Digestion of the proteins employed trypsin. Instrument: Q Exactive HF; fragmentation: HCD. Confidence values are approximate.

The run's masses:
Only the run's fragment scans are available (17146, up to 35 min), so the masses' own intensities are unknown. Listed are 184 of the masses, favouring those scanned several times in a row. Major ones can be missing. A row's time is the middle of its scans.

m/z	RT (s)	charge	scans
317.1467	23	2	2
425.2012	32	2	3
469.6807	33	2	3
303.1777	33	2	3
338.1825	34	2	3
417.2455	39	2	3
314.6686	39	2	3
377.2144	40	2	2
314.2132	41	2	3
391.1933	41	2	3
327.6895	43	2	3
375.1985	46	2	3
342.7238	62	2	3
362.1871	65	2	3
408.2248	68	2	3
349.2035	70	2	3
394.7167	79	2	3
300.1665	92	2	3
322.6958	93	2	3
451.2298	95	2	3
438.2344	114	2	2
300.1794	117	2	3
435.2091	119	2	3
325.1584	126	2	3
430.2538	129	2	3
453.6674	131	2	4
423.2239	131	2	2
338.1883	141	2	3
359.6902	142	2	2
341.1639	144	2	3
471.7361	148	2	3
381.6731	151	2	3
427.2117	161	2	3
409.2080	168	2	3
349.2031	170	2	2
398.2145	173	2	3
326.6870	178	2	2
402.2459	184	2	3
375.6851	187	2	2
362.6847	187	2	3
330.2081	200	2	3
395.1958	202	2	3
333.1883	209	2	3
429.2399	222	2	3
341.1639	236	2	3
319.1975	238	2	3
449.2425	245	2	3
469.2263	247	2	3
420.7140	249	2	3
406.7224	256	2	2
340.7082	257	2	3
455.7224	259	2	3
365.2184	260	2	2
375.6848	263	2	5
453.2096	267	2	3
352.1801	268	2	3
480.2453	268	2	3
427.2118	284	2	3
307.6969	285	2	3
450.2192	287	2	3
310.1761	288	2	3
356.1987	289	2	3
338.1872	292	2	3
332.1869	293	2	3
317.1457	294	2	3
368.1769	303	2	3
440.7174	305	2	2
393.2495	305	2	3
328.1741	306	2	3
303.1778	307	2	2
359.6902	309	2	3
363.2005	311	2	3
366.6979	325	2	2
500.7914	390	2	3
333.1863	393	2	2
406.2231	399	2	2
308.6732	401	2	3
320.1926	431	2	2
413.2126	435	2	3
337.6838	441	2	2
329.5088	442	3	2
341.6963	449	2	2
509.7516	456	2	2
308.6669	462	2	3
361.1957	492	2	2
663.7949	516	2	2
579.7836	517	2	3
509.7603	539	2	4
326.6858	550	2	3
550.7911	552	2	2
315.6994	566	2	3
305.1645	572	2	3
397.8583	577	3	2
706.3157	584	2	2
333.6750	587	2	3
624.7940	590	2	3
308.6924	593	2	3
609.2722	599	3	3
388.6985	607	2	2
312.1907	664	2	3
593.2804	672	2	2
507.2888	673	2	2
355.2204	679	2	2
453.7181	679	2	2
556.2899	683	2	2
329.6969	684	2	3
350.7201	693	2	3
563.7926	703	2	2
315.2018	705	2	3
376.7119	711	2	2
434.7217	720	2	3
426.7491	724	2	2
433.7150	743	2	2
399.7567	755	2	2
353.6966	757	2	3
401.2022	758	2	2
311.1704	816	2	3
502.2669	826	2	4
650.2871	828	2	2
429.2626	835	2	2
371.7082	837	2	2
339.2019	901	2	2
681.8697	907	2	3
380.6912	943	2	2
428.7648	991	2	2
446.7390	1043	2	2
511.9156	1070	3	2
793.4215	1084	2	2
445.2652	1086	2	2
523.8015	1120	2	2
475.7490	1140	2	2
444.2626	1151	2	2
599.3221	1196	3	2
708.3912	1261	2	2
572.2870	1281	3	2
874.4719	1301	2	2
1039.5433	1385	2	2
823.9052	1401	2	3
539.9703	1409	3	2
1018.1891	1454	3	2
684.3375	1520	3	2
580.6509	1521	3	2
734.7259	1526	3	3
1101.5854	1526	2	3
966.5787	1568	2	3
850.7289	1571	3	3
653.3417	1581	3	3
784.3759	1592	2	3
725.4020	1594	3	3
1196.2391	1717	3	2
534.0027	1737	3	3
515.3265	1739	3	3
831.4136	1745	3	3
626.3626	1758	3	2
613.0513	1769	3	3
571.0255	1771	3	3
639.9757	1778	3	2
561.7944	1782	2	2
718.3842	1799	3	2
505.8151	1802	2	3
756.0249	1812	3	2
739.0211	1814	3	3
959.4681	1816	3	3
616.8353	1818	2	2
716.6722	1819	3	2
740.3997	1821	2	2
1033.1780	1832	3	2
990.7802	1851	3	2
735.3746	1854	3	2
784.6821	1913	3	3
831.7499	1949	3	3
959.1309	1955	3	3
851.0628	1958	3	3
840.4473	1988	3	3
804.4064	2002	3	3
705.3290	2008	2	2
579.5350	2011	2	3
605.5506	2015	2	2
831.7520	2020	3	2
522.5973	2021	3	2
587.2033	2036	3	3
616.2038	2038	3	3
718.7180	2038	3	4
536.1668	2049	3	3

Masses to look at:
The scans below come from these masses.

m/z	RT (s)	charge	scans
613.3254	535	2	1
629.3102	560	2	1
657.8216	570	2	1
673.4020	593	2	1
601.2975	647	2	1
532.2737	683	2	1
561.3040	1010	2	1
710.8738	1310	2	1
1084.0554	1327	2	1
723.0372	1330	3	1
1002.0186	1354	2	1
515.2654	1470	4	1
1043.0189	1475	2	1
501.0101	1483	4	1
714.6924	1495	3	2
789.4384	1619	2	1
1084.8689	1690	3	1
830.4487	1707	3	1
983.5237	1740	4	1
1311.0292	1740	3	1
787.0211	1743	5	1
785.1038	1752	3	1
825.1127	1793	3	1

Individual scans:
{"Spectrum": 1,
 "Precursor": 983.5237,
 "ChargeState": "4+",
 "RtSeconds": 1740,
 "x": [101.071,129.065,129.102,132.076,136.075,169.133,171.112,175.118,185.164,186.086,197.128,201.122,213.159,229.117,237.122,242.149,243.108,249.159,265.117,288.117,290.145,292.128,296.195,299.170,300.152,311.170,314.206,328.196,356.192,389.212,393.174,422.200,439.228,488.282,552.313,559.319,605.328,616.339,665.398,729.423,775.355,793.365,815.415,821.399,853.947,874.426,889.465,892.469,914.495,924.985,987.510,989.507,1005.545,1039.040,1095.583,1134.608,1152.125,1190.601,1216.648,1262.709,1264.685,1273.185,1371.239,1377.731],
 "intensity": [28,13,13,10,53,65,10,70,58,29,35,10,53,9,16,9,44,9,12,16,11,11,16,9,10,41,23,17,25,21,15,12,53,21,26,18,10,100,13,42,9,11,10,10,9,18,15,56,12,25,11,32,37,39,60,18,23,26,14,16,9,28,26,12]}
Best candidate: LVTYQTDALGQPVNQILVEAATDIDKELYLGAVVDR (high)
Assignments: 616.34: y(6), 175.12: y(1), 169.13: internal PV-CO, 1095.58: y(20)++, 185.16: a(2), 136.08: imm. Y, 213.16: b(2), 439.23: internal QPVN, 243.11: internal NQ, 729.42: y(7), 311.17: internal PVN, 1039.04: y(19)++, 197.13: internal PV, 989.51: y(18)++, 186.09: internal GQ, 1273.19: y(23)++, 101.07: imm. Q, 552.31: internal PVNQI, 1371.24: y(25)++, 1190.60: b(11), 356.19: internal NQI, 924.99: y(17)++, 1152.13: y(21)++, 314.21: b(3), 389.21: y(3), 488.28: y(4), 1134.61: y(10), 874.43: b(8)-H2O, 559.32: y(5), 237.12: internal TY-CO, 296.20: b(3)-H2O, 1262.71: y(11), 288.12: internal TDA, 393.17: internal TYQ, 889.47: y(16)++, 129.07: internal GA, 665.40: internal PVNQIL, 1377.73: y(12), 914.50: y(25)+++, 265.12: internal TY, 987.51: b(9)-H2O, 290.15: y(2), 292.13: internal YQ, 605.33: b(5), 201.12: internal VT, 821.40: b(7), 300.15: internal DAL, 171.11: internal LG, 229.12: internal VE, 853.95: y(15)++, 299.17: internal LGQ, 242.15: internal QI

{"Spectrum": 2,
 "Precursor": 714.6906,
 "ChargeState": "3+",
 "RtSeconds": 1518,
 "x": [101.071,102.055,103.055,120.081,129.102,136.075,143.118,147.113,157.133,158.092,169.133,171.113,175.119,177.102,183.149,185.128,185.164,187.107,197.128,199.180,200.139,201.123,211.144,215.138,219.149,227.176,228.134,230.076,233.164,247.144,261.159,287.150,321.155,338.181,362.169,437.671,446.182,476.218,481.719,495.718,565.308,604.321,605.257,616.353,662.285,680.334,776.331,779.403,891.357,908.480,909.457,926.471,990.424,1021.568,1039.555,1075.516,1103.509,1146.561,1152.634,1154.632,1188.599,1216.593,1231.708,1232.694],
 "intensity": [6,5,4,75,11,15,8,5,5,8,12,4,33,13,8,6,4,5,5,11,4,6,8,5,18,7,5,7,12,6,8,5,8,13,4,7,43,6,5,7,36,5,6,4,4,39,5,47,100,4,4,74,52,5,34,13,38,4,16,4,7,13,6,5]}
Best candidate: [Carbamidomethyl]-FRDEGNDVLLFVDNIYR (very low); FRD[Carbamidomethyl]EGNDVLLFVDNIYR (very low); FRDE[Carbamidomethyl]GNDVLLFVDNIYR (very low)
Assignments for the first candidate: 891.36: b(7), 120.08: imm. F, 926.47: y(7), 990.42: b(8), 779.40: y(6), 446.18: b(7)++, 680.33: y(5), 1103.51: b(9), 565.31: y(4), 1039.56: y(8), 175.12: y(1), 219.15: internal FV-CO, 1152.63: y(9), 136.08: imm. Y, 338.18: y(2), 1075.52: a(9), 1216.59: b(10), 177.10: a(1), 233.16: internal LF-CO, 199.18: internal LL-CO, 158.09: y(1)-NH3, 261.16: internal LF, 321.16: y(2)-NH3, 437.67: b(7)-NH3++, 1188.60: a(10), 230.08: internal ND, 495.72: b(8)++, 227.18: internal LL, 247.14: internal FV, 776.33: b(6), 228.13: internal NI, 102.06: imm. E, 200.14: internal NI-CO, 362.17: internal FVD, 662.29: b(5)

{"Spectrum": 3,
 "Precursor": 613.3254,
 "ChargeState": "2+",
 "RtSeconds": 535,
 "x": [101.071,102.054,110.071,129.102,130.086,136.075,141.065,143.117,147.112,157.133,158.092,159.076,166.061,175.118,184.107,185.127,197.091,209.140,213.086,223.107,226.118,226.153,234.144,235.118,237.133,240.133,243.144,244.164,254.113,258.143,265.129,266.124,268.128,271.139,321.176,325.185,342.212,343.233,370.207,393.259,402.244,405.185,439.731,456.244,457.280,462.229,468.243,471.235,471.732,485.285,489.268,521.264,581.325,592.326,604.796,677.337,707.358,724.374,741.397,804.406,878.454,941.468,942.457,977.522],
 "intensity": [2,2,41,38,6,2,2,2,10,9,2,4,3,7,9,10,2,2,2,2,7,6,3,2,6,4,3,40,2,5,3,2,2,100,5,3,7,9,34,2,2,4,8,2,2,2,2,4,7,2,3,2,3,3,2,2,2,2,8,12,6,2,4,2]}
Best candidate: AIVHQQM[Oxidation]GGLR (high)
Assignments: 110.07: imm. H, 185.13: b(2), 157.13: a(2), 741.40: y(7)-CH4SO, 439.73: y(8)-CH4SO++, 175.12: y(1), 471.73: y(8)++, 878.45: y(8)-CH4SO, 942.46: y(8), 581.33: parent-CH4SO++, 489.27: y(9)-CH4SO++, 158.09: y(1)-NH3, 521.26: y(9)++, 977.52: y(9)-CH4SO, 101.07: imm. Q, 677.34: y(6), 402.24: y(4)

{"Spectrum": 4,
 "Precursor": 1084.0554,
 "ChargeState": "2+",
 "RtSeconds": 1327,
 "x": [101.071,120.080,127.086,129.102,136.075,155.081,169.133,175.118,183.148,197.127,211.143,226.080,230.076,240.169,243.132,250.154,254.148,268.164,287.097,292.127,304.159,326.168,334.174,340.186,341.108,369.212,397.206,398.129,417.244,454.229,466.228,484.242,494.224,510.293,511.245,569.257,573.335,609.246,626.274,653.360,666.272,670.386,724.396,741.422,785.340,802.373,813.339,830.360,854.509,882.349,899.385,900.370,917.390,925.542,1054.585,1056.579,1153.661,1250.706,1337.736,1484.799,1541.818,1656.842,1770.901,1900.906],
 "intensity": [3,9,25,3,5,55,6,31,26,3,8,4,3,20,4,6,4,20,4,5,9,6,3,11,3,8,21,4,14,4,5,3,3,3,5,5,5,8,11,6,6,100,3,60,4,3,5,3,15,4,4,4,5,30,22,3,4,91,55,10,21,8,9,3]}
Best candidate: GPIENDGFSPVEAIAPGVIER (high)
Assignments: 670.39: y(6), 1250.71: y(12), 741.42: y(7), 155.08: b(2), 1337.74: y(13), 175.12: y(1), 925.54: y(9), 183.15: internal PI-CO, 127.09: a(2), 1054.59: y(10), 397.21: b(4), 1541.82: y(15), 240.17: a(3), 268.16: b(3), 854.51: y(8), 417.24: y(3), 340.19: internal PIE, 626.27: b(6), 1484.80: y(14), 120.08: imm. F, 304.16: y(2), 1770.90: y(17), 369.21: a(4), 609.25: b(6)-NH3, 211.14: internal PI, 1656.84: y(16), 653.36: y(6)-NH3, 250.15: b(3)-H2O, 666.27: b(7)-NH3, 326.17: internal PVE, 169.13: internal PV-CO, 292.13: internal GFS, 917.39: b(9), 813.34: b(8)-NH3, 569.26: internal PIEND, 511.25: b(5), 573.34: y(5), 287.10: internal NDG, 900.37: b(9)-NH3, 899.39: b(9)-H2O, 1153.66: y(11), 254.15: internal PGV, 454.23: internal PIEN, 243.13: internal IE, 724.40: y(7)-NH3, 230.08: internal ND, 197.13: internal PV, 494.22: b(5)-NH3, 830.36: b(8), 802.37: a(8), 510.29: internal PVEAI

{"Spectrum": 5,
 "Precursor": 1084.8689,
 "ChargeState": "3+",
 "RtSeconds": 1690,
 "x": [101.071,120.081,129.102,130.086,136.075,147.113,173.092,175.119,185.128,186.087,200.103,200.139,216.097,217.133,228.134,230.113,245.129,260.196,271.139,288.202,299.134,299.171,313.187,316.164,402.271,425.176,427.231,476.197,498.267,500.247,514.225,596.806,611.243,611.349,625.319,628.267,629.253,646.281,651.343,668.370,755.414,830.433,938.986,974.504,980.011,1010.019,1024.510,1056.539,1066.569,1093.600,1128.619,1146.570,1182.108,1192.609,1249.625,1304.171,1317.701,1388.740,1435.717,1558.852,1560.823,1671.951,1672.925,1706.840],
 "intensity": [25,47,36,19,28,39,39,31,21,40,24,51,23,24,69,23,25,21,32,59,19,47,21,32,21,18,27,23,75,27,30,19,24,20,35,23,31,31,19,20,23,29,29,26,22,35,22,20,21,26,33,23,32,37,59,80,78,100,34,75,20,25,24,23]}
Best candidate: TAGSSGANPFAC[Carbamidomethyl]IAAGIASLWGPAH[Carbamidomethyl]GGANEAALK (medium)
Assignments: 1304.17: y(26)++, 1249.63: y(13), 120.08: imm. F, 186.09: internal AN, 147.11: y(1), 173.09: b(2), 1192.61: y(12), 129.10: y(1)-H2O, 625.32: y(13)++, 1010.02: y(21)++, 1435.72: y(14), 316.16: internal PFA, 1182.11: y(24)++, 629.25: b(8)-NH3, 646.28: b(8), 514.23: b(7)-H2O, 938.99: y(19)++, 830.43: y(9), 974.50: y(20)++, 245.13: internal PF, 217.13: internal PF-CO, 200.10: internal AAG, 1146.57: y(23)++, 230.11: b(3), 476.20: internal PFAC[Carbamidomethyl], 628.27: b(8)-H2O, 755.41: y(8)-H2O, 1706.84: y(17), 216.10: internal AGS, 1024.51: y(10), 185.13: internal IA, 260.20: y(2), 402.27: y(4), 1066.57: y(22)++, 313.19: internal IAAG, 596.81: y(12)++, 130.09: y(1)-NH3, 299.13: b(4)-H2O

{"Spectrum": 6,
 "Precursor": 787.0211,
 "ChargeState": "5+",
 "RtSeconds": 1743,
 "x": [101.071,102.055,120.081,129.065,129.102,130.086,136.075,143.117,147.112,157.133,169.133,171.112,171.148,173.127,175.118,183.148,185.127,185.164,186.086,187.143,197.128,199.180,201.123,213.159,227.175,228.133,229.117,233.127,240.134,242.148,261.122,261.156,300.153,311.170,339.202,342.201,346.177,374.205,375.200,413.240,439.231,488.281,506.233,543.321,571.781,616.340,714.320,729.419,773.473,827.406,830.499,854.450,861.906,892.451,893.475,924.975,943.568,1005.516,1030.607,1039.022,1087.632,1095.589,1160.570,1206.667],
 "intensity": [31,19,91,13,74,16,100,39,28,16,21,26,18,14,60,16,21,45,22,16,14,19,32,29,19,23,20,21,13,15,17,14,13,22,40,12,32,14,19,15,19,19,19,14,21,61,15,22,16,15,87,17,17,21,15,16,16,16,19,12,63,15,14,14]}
The same neutral mass as scan 1, in a different charge state and at about the same time. Shared peaks include scan 1's b(2), y(1), y(4), y(6), y(7), y(17)++ and y(20)++.
Best candidate: LVTYQTDALGQPVNQILVEAATDIDKELYLGAVVDR (fairly high)
Assignments: 136.08: imm. Y, 616.34: y(6), 175.12: y(1), 185.16: a(2), 101.07: imm. Q, 213.16: b(2), 228.13: internal GAV, 311.17: internal PVN, 729.42: y(7), 892.45: b(8), 488.28: y(4), 102.06: imm. E, 439.23: internal QPVN, 924.98: y(17)++, 1005.52: b(9), 1095.59: y(20)++, 413.24: internal LVEA, 242.15: internal ALG, 300.15: internal DAL, 342.20: internal LVE

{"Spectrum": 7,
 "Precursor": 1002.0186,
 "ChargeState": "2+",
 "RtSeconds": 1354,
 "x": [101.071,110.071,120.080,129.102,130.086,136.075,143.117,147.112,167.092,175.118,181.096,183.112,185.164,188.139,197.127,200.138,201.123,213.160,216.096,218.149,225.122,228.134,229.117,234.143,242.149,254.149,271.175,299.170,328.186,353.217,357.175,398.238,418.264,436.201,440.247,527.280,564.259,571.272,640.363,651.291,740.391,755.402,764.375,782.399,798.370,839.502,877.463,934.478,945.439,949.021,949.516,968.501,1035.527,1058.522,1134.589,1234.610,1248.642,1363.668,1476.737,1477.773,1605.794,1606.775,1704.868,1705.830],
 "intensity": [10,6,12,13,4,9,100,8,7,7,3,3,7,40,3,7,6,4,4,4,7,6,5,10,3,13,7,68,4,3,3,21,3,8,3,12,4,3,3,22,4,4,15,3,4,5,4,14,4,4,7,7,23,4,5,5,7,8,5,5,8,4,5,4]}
Best candidate: [Carbamidomethyl]-LQVELDNVTGLLSQSDSK (medium)
Assignments: 143.12: a(1), 299.17: b(2), 1035.53: y(10), 651.29: y(6), 398.24: b(3), 764.38: y(7), 934.48: y(9), 129.10: y(1)-H2O, 527.28: b(4), 234.14: y(2), 101.07: imm. Q, 436.20: y(4), 1363.67: y(13), 147.11: y(1), 1605.79: y(15), 968.50: b(8), 1248.64: y(12), 271.18: a(2), 200.14: internal QV-CO, 201.12: internal VT, 228.13: internal QV, 1704.87: y(16), 1476.74: y(14), 1134.59: y(11), 229.12: internal VE, 877.46: y(8), 564.26: y(5), 130.09: y(1)-NH3, 216.10: internal SQ, 357.18: internal QVE, 640.36: b(5), 183.11: internal VT-H2O

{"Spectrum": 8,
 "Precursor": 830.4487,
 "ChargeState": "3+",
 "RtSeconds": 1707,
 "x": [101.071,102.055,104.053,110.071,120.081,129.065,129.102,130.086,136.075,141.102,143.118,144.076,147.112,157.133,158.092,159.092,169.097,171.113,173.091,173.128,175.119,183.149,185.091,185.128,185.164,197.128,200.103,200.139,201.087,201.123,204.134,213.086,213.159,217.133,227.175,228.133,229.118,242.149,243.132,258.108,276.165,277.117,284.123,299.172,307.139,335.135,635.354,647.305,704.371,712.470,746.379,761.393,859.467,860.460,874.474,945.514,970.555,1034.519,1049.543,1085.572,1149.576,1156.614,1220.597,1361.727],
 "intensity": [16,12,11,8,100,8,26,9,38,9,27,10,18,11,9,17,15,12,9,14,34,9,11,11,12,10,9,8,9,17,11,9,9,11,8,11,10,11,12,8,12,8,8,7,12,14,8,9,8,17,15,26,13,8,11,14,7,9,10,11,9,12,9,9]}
Best candidate: VGYQAQVIPSILAGM[Oxidation]ALGWIETR (fairly high)
Assignments: 136.08: imm. Y, 175.12: y(1), 761.39: y(6), 129.10: a(2), 159.09: imm. W, 101.07: imm. Q, 746.38: b(7), 945.51: y(8), 859.47: b(8), 102.06: imm. E, 1156.61: b(11), 276.17: y(2), 104.05: imm. M, 874.47: y(7), 1085.57: y(20)++, 242.15: internal LAG, 1149.58: y(10), 1220.60: y(11), 647.31: b(6), 158.09: y(1)-NH3, 704.37: y(5), 299.17: internal AQV

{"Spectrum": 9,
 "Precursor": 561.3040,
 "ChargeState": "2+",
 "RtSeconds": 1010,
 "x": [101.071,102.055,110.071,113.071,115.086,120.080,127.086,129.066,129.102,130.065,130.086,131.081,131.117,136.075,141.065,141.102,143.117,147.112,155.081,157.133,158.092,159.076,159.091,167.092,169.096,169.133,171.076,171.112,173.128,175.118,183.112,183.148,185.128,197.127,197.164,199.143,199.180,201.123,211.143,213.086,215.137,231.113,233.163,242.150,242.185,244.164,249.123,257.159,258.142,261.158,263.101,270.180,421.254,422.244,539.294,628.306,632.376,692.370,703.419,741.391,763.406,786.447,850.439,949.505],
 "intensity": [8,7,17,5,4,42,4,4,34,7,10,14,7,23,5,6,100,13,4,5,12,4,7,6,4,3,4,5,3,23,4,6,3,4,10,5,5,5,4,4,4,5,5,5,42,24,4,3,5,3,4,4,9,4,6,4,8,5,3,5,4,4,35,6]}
Best candidate: [Carbamidomethyl]-TIM[Oxidation]APLFQK (fairly high)
Assignments: 120.08: imm. F, 850.44: y(7), 129.10: y(1)-H2O, 244.16: a(2), 131.08: a(1), 147.11: y(1), 130.09: y(1)-NH3, 101.07: imm. Q, 632.38: y(5), 258.14: y(2)-NH3, 159.08: b(1), 422.24: y(3), 786.45: y(7)-CH4SO, 257.16: y(2)-H2O, 703.42: y(6)

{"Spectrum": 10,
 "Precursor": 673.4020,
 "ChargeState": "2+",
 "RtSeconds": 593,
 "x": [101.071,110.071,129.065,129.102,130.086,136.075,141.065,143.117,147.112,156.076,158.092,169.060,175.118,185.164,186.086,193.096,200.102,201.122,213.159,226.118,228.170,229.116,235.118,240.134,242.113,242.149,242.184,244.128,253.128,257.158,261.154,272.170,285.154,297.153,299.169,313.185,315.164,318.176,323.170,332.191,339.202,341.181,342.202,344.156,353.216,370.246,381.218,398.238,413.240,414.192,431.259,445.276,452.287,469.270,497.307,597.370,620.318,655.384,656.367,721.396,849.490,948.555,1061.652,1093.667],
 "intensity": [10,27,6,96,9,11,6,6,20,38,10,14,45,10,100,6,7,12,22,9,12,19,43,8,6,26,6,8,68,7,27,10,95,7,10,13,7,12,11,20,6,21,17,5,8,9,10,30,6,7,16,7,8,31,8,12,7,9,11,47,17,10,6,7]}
Best candidate: GQVLVKPGSVKPH (high)
Assignments: 186.09: b(2), 285.15: b(3), 253.13: y(2), 721.40: y(7), 235.12: y(2)-H2O, 156.08: y(1), 398.24: b(4), 110.07: imm. H, 213.16: internal VL, 341.18: internal PGSV, 849.49: y(8), 169.06: b(2)-NH3, 228.17: internal VK, 101.07: imm. Q, 158.09: a(2), 948.56: y(9), 185.16: internal VL-CO, 226.12: internal GSV-H2O, 370.25: a(4), 353.22: b(7)-NH3++, 244.13: internal GSV, 497.31: b(5), 257.16: a(3), 1093.67: b(11), 242.11: internal PGS

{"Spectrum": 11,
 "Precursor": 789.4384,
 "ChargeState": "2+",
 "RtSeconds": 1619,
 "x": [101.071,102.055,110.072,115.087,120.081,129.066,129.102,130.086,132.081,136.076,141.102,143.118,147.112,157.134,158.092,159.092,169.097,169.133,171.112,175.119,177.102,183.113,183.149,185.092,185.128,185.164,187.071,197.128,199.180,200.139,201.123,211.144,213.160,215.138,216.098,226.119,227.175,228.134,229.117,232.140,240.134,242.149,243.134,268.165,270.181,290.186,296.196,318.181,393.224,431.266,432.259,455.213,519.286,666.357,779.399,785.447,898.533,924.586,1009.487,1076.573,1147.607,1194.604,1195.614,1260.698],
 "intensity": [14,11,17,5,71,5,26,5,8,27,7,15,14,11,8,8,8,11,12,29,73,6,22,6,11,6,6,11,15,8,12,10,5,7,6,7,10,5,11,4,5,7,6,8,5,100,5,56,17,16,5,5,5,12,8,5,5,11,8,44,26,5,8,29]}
Best candidate: [Carbamidomethyl]-FLIAPSILSADFAR (very low)
Assignments: 290.19: a(2), 177.10: a(1), 120.08: imm. F, 318.18: b(2), 1076.57: y(10), 1260.70: y(12), 175.12: y(1), 1147.61: y(11), 393.22: y(3), 431.27: b(3), 199.18: internal LI-CO, 201.12: internal SI, 157.13: internal IA-CO, 185.13: internal IA, 227.18: internal LI, 169.10: internal AP, 158.09: y(1)-NH3, 779.40: y(7), 141.10: internal AP-CO, 187.07: internal AD, 183.11: internal SI-H2O, 185.09: internal PS

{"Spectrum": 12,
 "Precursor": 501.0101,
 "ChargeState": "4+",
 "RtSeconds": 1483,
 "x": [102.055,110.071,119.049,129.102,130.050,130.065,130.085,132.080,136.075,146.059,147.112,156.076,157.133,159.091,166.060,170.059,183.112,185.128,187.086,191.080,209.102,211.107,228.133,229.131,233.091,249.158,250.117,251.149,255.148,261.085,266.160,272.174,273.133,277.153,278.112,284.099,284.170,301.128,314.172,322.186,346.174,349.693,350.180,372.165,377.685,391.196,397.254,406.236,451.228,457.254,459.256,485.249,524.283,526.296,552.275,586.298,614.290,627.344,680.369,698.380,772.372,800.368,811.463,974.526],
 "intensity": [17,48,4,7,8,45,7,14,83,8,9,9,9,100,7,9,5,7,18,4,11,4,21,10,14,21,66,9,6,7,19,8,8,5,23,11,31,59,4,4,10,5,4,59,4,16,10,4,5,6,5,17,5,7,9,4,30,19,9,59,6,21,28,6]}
Best candidate: YHAIEWLNYIATELHK (high)
Assignments: 159.09: imm. W, 136.08: imm. Y, 250.12: internal NY-CO, 301.13: b(2), 698.38: y(6), 372.17: b(3), 110.07: imm. H, 284.17: y(2), 614.29: b(5), 811.46: y(7), 278.11: internal NY, 249.16: internal YI-CO, 800.37: b(6), 228.13: internal LN, 627.34: y(5), 266.16: y(2)-H2O, 102.06: imm. E, 485.25: b(4), 391.20: internal LNY, 209.10: internal HA, 397.25: y(3), 251.15: internal LH, 680.37: y(6)-H2O, 157.13: internal AI-CO, 147.11: y(1), 273.13: a(2), 185.13: internal AI, 526.30: y(4), 129.10: y(1)-H2O, 130.09: y(1)-NH3, 772.37: a(6), 974.53: y(8), 457.25: a(4), 349.69: y(6)++, 277.15: internal YI, 451.23: internal HAIE, 322.19: internal HAI, 314.17: y(5)++, 406.24: y(7)++, 586.30: a(5)

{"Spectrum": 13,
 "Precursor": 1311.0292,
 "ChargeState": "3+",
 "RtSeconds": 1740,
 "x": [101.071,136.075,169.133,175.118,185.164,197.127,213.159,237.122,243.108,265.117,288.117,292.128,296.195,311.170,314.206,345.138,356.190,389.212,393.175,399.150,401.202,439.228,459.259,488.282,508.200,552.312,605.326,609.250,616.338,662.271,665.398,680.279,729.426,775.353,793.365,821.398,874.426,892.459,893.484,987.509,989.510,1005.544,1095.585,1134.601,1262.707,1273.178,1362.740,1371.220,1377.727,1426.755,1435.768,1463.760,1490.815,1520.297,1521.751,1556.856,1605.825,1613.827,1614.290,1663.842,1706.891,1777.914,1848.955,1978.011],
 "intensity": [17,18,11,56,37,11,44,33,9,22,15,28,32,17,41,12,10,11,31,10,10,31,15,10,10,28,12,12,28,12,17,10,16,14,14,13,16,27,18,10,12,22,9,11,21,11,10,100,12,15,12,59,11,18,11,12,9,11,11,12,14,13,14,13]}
Same neutral mass as scan 1, in a different charge state and at about the same time. The peaks in common include that scan's y(7), y(10), y(11), y(12), y(18)++, y(20)++, y(23)++ and y(25)++.
Best candidate: LVTYQTDALGQPVNQILVEAATDIDKELYLGAVVDR (high)
Assignments: 1371.22: y(25)++, 1463.76: b(27)++, 175.12: y(1), 213.16: b(2), 314.21: b(3), 185.16: a(2), 237.12: internal TY-CO, 296.20: b(3)-H2O, 439.23: internal QPVN, 393.18: internal TYQ, 616.34: y(6), 552.31: internal PVNQI, 292.13: internal YQ, 265.12: internal TY, 1262.71: y(11), 136.08: imm. Y, 1520.30: b(28)++, 665.40: internal PVNQIL, 101.07: imm. Q, 311.17: internal PVN, 874.43: b(8)-H2O, 729.43: y(7), 1426.76: y(26)-NH3++, 459.26: b(4)-H2O, 288.12: internal TDA, 1706.89: y(15), 1848.96: y(17), 1978.01: y(18), 821.40: b(7), 1777.91: y(16), 989.51: y(18)++, 345.14: internal QTD, 1377.73: y(12), 605.33: b(5), 1490.82: y(13), 169.13: internal PV-CO, 1134.60: y(10), 1273.18: y(23)++, 389.21: y(3), 197.13: internal PV, 1362.74: y(25)-NH3++, 356.19: internal NQI, 401.20: internal TDAL, 508.20: internal YQTD, 987.51: b(9)-H2O, 488.28: y(4), 1605.83: y(14), 243.11: internal NQ, 1095.59: y(20)++

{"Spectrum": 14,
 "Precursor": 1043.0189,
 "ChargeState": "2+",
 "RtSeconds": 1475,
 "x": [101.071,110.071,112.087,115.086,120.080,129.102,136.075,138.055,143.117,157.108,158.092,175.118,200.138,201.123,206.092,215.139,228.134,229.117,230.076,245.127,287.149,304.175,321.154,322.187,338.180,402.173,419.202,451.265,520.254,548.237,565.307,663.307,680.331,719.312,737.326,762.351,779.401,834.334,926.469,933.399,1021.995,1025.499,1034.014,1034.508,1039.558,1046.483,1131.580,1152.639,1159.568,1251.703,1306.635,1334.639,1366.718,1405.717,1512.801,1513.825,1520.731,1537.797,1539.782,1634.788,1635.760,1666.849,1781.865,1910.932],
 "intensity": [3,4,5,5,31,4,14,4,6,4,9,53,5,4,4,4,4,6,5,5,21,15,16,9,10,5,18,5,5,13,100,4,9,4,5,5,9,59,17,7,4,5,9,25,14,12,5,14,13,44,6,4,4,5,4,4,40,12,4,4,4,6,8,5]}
Best candidate: FRDEGNDVLLFVDNIYR (high)
Assignments: 565.31: y(4), 834.33: b(7), 175.12: y(1), 1251.70: y(10), 1520.73: b(13), 120.08: imm. F, 1034.51: parent-NH3++, 287.15: b(2)-NH3, 419.20: b(3), 926.47: y(7), 321.15: y(2)-NH3, 304.18: b(2), 1039.56: y(8), 1152.64: y(9), 136.08: imm. Y, 1159.57: b(10), 1537.80: y(13), 1046.48: b(9), 338.18: y(2), 779.40: y(6), 1034.01: parent-H2O++, 680.33: y(5), 158.09: y(1)-NH3, 1781.87: y(15), 933.40: b(8), 1306.64: b(11), 1666.85: y(14), 1405.72: b(12), 230.08: internal ND, 112.09: imm. R-NH3, 1910.93: b(16), 1131.58: a(10), 402.17: b(3)-NH3, 451.27: y(3), 200.14: internal NI-CO, 228.13: internal NI, 663.31: y(5)-NH3, 1634.79: b(14), 1366.72: y(11), 157.11: y(1)-H2O, 719.31: b(6)

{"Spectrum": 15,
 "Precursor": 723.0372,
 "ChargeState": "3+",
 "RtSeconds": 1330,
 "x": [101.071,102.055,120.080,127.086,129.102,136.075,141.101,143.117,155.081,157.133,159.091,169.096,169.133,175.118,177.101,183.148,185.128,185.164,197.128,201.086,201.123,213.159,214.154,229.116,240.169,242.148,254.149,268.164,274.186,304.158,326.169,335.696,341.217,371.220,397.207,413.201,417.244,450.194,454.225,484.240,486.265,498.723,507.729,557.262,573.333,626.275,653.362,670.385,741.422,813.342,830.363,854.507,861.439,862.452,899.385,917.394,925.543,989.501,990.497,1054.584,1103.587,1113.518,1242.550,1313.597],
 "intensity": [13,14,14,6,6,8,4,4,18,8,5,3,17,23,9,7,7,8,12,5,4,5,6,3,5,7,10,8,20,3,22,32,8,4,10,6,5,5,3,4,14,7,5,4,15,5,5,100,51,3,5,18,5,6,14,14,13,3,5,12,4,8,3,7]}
Same neutral mass as scan 4, at another charge and at about the same time. The peaks in common include that scan's y(2), y(3), y(5), y(6), y(7), y(8), y(9) and y(10).
Best candidate: GPIENDGFSPVEAIAPGVIER (high)
Assignments: 670.39: y(6), 741.42: y(7), 335.70: y(6)++, 175.12: y(1), 326.17: internal PVE, 854.51: y(8), 155.08: b(2), 169.13: internal PV-CO, 573.33: y(5), 899.39: b(9)-H2O, 917.39: b(9), 102.06: imm. E, 120.08: imm. F, 925.54: y(9), 197.13: internal PV, 1054.58: y(10), 254.15: internal PGV, 397.21: b(4), 185.16: internal VI-CO, 157.13: internal AI-CO, 268.16: b(3), 1113.52: b(11), 185.13: internal AI, 1313.60: b(13), 127.09: a(2), 413.20: internal SPVE, 830.36: b(8), 213.16: internal VI, 417.24: y(3), 201.09: internal EA, 653.36: y(6)-NH3, 240.17: a(3), 626.28: b(6), 201.12: internal VE-CO, 141.10: internal AP-CO, 169.10: internal AP, 813.34: b(8)-NH3, 1242.55: b(12), 454.23: internal PIEN, 304.16: y(2), 229.12: internal VE

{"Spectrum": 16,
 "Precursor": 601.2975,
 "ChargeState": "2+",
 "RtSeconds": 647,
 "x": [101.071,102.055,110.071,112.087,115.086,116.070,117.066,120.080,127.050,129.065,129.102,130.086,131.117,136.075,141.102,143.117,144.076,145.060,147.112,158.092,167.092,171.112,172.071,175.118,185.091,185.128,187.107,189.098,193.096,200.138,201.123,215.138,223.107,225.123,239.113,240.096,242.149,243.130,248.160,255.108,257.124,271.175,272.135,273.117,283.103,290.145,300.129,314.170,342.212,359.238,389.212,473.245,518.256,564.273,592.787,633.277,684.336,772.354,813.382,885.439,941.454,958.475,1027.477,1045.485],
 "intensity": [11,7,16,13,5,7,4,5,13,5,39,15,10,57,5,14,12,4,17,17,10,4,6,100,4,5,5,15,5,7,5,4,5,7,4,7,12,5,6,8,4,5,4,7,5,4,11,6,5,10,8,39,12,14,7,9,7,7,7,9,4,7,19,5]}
Best candidate: [Carbamidomethyl]-NQLRDEVDR (fairly high)
Assignments: 175.12: y(1), 1027.48: b(8), 158.09: y(1)-NH3, 112.09: imm. R-NH3, 518.26: y(4), 144.08: a(1), 101.07: imm. Q, 300.13: b(2), 885.44: y(7)-NH3, 633.28: y(5), 389.21: y(3), 772.35: y(6)-NH3, 273.12: y(2)-NH3, 813.38: b(6), 592.79: parent-NH3++, 684.34: b(5), 102.06: imm. E, 172.07: b(1), 283.10: b(2)-NH3, 290.15: y(2), 272.14: a(2)

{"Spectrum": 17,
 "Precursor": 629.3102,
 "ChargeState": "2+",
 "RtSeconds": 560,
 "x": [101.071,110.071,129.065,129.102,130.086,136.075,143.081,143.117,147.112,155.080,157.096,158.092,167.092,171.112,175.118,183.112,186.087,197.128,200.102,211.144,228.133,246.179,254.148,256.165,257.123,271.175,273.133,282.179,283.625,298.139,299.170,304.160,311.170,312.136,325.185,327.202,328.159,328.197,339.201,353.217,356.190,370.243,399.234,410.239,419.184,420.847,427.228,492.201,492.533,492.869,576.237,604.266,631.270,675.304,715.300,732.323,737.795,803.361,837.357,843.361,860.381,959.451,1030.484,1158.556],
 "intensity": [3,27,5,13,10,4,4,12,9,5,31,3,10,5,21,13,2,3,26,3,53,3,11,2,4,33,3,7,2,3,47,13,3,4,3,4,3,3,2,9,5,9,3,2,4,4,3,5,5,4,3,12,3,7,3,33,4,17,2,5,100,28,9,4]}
Best candidate: VGAAVGAGAGNEER (high)
Assignments: 860.38: y(9), 228.13: b(3), 299.17: b(4), 732.32: y(7), 271.18: a(4), 157.10: b(2), 959.45: y(10), 200.10: internal GAA, 175.12: y(1), 803.36: y(8), 129.10: a(2), 304.16: y(2), 604.27: y(5), 143.12: internal AV-CO, 1030.48: y(11), 675.30: y(6), 129.07: internal GA, 171.11: internal AV, 843.36: y(9)-NH3, 257.12: internal GAGA, 143.08: internal AA, 715.30: y(7)-NH3, 158.09: y(1)-NH3, 101.07: internal GA-CO, 186.09: internal GAG

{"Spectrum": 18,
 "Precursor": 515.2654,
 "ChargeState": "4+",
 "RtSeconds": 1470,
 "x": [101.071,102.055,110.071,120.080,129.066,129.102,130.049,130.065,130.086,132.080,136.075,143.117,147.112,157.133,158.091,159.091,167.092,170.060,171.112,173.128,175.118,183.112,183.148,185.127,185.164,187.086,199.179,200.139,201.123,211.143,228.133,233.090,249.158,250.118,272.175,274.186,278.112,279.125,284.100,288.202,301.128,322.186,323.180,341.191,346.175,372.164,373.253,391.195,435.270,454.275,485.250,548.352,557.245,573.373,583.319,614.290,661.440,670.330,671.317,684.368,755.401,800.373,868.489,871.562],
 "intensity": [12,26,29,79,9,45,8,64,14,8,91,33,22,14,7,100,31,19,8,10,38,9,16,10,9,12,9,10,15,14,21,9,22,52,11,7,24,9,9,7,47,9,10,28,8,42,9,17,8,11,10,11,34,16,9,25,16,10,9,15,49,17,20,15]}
Compared with scan 12, this peptide measures about 57.02 Da heavier. Recurring here: scan 12's b(2), b(3), b(4), b(5), b(6) and y(1). Shifted by that mass: scan 12's y(2) to 341.19, y(3) to 454.28, y(4) to 583.32, y(5) to 684.37, y(6) to 755.40.
Best candidate: YHAIEWLNYIATELH[Carbamidomethyl]K (fairly high)
Assignments: 159.09: imm. W, 136.08: imm. Y, 755.40: y(6), 301.13: b(2), 129.10: y(1)-H2O, 372.16: b(3), 110.07: imm. H, 341.19: y(2), 102.06: imm. E, 614.29: b(5), 147.11: y(1), 868.49: y(7), 800.37: b(6), 391.20: internal LNY, 684.37: y(5), 130.09: y(1)-NH3, 454.28: y(3), 485.25: b(4), 323.18: y(2)-H2O, 583.32: y(4), 322.19: internal HAI

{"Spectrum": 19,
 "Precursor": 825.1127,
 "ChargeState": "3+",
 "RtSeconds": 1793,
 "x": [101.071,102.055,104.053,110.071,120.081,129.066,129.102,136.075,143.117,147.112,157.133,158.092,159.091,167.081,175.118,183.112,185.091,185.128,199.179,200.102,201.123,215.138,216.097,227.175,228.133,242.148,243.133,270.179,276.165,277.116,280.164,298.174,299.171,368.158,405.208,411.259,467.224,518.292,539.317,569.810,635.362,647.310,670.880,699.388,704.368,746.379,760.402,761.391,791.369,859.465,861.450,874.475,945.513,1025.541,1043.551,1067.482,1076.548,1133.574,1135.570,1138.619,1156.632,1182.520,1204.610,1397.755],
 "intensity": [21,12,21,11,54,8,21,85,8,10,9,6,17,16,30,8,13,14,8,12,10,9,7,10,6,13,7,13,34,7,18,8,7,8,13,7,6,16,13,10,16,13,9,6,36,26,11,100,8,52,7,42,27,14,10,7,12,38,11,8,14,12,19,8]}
Relative to scan 8, this peptide measures about 16.01 Da lighter. Shared peaks include scan 8's b(8), b(11), y(1), y(2), y(5), y(6), y(7) and y(8). Moved by the same mass: that scan's y(10) to 1133.57, y(11) to 1204.61.
Best candidate: VGYQAQVIPSILAGMALGWIETR (high)
Assignments: 761.39: y(6), 136.08: imm. Y, 859.47: b(8), 874.48: y(7), 1133.57: y(10), 704.37: y(5), 276.17: y(2), 175.12: y(1), 945.51: y(8), 746.38: b(7), 101.07: imm. Q, 104.05: imm. M, 129.10: a(2), 1204.61: y(11), 280.16: internal IPS-H2O, 159.09: imm. W, 518.29: y(4), 167.08: internal PS-H2O, 1025.54: b(10)-H2O, 1156.63: b(11), 185.13: internal LA, 539.32: internal PSILAG, 647.31: b(6), 405.21: y(3), 185.09: internal PS, 242.15: internal LAG, 102.06: imm. E, 200.10: internal QA, 1076.55: y(9), 1043.55: b(10), 227.18: internal IL, 201.12: internal SI, 215.14: internal IE-CO, 157.13: internal LA-CO, 298.17: internal IPS, 183.11: internal SI-H2O, 199.18: internal IL-CO, 1138.62: b(11)-H2O, 129.07: internal AG, 411.26: internal IPSI, 299.17: internal AQV, 243.13: internal IE, 228.13: internal QV, 158.09: y(1)-NH3

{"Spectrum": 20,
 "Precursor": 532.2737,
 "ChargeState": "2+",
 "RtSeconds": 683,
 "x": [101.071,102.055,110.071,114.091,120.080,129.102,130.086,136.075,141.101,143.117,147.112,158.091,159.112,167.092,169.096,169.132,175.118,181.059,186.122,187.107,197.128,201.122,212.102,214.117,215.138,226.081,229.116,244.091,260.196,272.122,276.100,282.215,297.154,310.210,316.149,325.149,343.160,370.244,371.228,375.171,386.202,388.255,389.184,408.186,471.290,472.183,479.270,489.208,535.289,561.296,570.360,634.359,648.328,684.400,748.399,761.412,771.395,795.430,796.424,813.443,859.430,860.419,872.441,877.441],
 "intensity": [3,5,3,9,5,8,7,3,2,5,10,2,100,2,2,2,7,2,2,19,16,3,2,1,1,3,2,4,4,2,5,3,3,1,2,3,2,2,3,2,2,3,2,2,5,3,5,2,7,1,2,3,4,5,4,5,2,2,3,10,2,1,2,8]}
Best candidate: SVENVM[Oxidation]QLK (low); SVENVM[Oxidation]QIK (low)
Assignments for the first candidate: 159.11: a(2), 187.11: b(2), 813.44: y(7)-CH4SO, 147.11: y(1), 129.10: y(1)-H2O, 877.44: y(7), 535.29: y(4), 130.09: y(1)-NH3, 684.40: y(6)-CH4SO, 102.06: imm. E, 471.29: y(4)-CH4SO, 276.10: internal M[Oxidation]Q, 260.20: y(2), 748.40: y(6), 244.09: internal EN, 371.23: y(3)-NH3, 226.08: internal EN-H2O, 101.07: imm. Q, 325.15: internal VEN-H2O, 388.26: y(3), 201.12: internal VE-CO, 634.36: y(5), 370.24: y(3)-H2O, 570.36: y(5)-CH4SO, 489.21: internal NVM[Oxidation]Q, 389.18: internal M[Oxidation]QL, 343.16: internal VEN, 375.17: internal VM[Oxidation]Q, 229.12: internal VE, 169.10: b(2)-H2O, 316.15: b(3), 859.43: y(7)-H2O, 186.12: internal NV-CO, 860.42: y(7)-NH3, 214.12: internal NV

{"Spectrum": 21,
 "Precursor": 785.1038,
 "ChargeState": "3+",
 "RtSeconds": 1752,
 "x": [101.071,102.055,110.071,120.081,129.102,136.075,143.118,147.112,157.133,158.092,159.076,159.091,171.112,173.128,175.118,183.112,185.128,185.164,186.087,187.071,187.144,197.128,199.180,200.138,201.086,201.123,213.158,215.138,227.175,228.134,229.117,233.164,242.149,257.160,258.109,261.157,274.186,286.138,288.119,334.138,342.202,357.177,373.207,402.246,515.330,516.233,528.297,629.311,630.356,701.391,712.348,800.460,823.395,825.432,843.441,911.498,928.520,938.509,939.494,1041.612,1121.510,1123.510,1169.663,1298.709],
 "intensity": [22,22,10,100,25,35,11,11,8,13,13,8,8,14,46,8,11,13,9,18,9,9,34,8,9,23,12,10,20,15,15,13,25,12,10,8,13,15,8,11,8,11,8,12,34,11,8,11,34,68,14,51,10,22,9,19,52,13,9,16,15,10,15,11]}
Best candidate: LLDSEALTIVEGAIQVADLQVR (high)
Assignments: 701.39: y(6), 928.52: y(8), 800.46: y(7), 175.12: y(1), 199.18: a(2), 515.33: y(4), 630.36: y(5), 242.15: internal IQ, 201.12: internal LD-CO, 101.07: imm. Q, 825.43: b(8)-H2O, 102.06: imm. E, 227.18: b(2), 911.50: y(8)-NH3, 187.07: internal EG, 1041.61: y(9), 229.12: internal LD, 1169.66: y(11), 228.13: internal QV, 286.14: internal VEG, 274.19: y(2), 938.51: b(9)-H2O, 159.08: internal EG-CO, 158.09: y(1)-NH3, 185.16: internal IV-CO, 257.16: y(2)-NH3, 402.25: y(3), 213.16: internal IV, 143.12: internal VA-CO, 629.31: b(6), 1298.71: y(12), 357.18: internal DLQ, 185.13: internal AL, 215.14: internal LT, 258.11: internal EGA, 201.09: internal EA, 187.14: internal LT-CO, 843.44: b(8), 197.13: internal LT-H2O, 171.11: internal VA, 200.14: internal QV-CO, 288.12: internal SEA, 342.20: b(3), 157.13: internal AL-CO

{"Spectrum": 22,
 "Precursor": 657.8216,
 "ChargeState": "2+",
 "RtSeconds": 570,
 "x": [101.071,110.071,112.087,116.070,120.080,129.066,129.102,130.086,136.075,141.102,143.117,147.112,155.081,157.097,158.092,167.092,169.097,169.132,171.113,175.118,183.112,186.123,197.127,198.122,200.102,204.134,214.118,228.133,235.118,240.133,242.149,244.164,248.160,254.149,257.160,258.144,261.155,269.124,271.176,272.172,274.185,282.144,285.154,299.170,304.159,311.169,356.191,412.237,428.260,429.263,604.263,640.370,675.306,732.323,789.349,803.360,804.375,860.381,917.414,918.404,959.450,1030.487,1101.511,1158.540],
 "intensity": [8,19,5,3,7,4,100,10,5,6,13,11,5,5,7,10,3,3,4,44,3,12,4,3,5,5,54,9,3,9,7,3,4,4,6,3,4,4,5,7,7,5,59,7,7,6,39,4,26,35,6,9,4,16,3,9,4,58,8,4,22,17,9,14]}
Compared with scan 17, this peptide measures about 57.02 Da heavier. The peaks in common include scan 17's y(2), y(5), y(6), y(7), y(8), y(9), y(10) and y(11). Moved by the same mass: scan 17's b(2) to 214.12, b(3) to 285.15, b(4) to 356.19.
Best candidate: [Carbamidomethyl]-VGAAVGAGAGNEER (fairly high)
Assignments: 129.10: a(1), 285.15: b(3), 860.38: y(9), 214.12: b(2), 175.12: y(1), 356.19: b(4), 959.45: y(10), 1030.49: y(11), 732.32: y(7), 1158.54: y(13), 143.12: internal AV-CO, 186.12: a(2), 803.36: y(8), 228.13: internal AVG, 101.07: internal GA-CO, 299.17: internal GAAV, 304.16: y(2), 242.15: internal AAV, 158.09: y(1)-NH3, 604.26: y(5), 257.16: a(3), 112.09: imm. R-NH3, 200.10: internal GAA, 157.10: b(1), 129.07: internal GA, 171.11: internal AV, 675.31: y(6)

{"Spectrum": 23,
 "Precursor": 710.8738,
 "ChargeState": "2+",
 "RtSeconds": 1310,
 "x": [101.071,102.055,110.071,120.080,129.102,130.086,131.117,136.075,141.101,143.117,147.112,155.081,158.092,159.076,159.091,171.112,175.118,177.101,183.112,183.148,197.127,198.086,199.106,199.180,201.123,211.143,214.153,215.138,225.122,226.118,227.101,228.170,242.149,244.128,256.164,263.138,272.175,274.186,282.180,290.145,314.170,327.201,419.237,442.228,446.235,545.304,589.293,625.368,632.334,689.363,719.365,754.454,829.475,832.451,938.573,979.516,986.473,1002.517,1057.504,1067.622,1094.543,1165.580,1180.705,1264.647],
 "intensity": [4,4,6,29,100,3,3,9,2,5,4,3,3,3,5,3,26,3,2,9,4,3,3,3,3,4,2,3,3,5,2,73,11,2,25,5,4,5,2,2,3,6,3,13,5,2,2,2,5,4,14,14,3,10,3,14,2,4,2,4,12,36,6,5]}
Best candidate: [Carbamidomethyl]-VVADFLSSVGVDR (fairly high)
Assignments: 129.10: a(1), 228.17: a(2), 1165.58: y(11), 120.08: imm. F, 175.12: y(1), 256.16: b(2), 719.37: y(7), 979.52: y(9), 442.23: b(4), 1094.54: y(10), 832.45: y(8), 327.20: b(3), 226.12: internal SVG-H2O, 1264.65: y(12), 446.24: y(4), 143.12: internal VA-CO, 632.33: y(6), 201.12: internal LS, 171.11: internal VA, 158.09: y(1)-NH3, 183.11: internal LS-H2O, 589.29: b(5), 545.30: y(5), 290.15: y(2), 244.13: internal SVG

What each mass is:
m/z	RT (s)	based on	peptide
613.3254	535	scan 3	AIVHQQM[Oxidation]GGLR
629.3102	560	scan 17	VGAAVGAGAGNEER
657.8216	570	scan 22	[Carbamidomethyl]-VGAAVGAGAGNEER
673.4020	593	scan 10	GQVLVKPGSVKPH
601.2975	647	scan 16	[Carbamidomethyl]-NQLRDEVDR
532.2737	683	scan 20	SVENVM[Oxidation]QLK (I or L uncertain)
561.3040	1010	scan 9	[Carbamidomethyl]-TIM[Oxidation]APLFQK
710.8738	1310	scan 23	[Carbamidomethyl]-VVADFLSSVGVDR
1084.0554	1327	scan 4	GPIENDGFSPVEAIAPGVIER
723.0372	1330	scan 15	GPIENDGFSPVEAIAPGVIER
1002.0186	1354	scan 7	[Carbamidomethyl]-LQVELDNVTGLLSQSDSK (uncertain)
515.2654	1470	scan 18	YHAIEWLNYIATELH[Carbamidomethyl]K
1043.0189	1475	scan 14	FRDEGNDVLLFVDNIYR
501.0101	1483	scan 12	YHAIEWLNYIATELHK
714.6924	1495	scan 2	[Carbamidomethyl]-FRDEGNDVLLFVDNIYR (only a guess)
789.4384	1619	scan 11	[Carbamidomethyl]-FLIAPSILSADFAR (only a guess)
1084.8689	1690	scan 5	TAGSSGANPFAC[Carbamidomethyl]IAAGIASLWGPAH[Carbamidomethyl]GGANEAALK (uncertain)
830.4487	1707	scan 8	VGYQAQVIPSILAGM[Oxidation]ALGWIETR
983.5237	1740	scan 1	LVTYQTDALGQPVNQILVEAATDIDKELYLGAVVDR
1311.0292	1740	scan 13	LVTYQTDALGQPVNQILVEAATDIDKELYLGAVVDR
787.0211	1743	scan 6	LVTYQTDALGQPVNQILVEAATDIDKELYLGAVVDR
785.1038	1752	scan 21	LLDSEALTIVEGAIQVADLQVR
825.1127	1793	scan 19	VGYQAQVIPSILAGMALGWIETR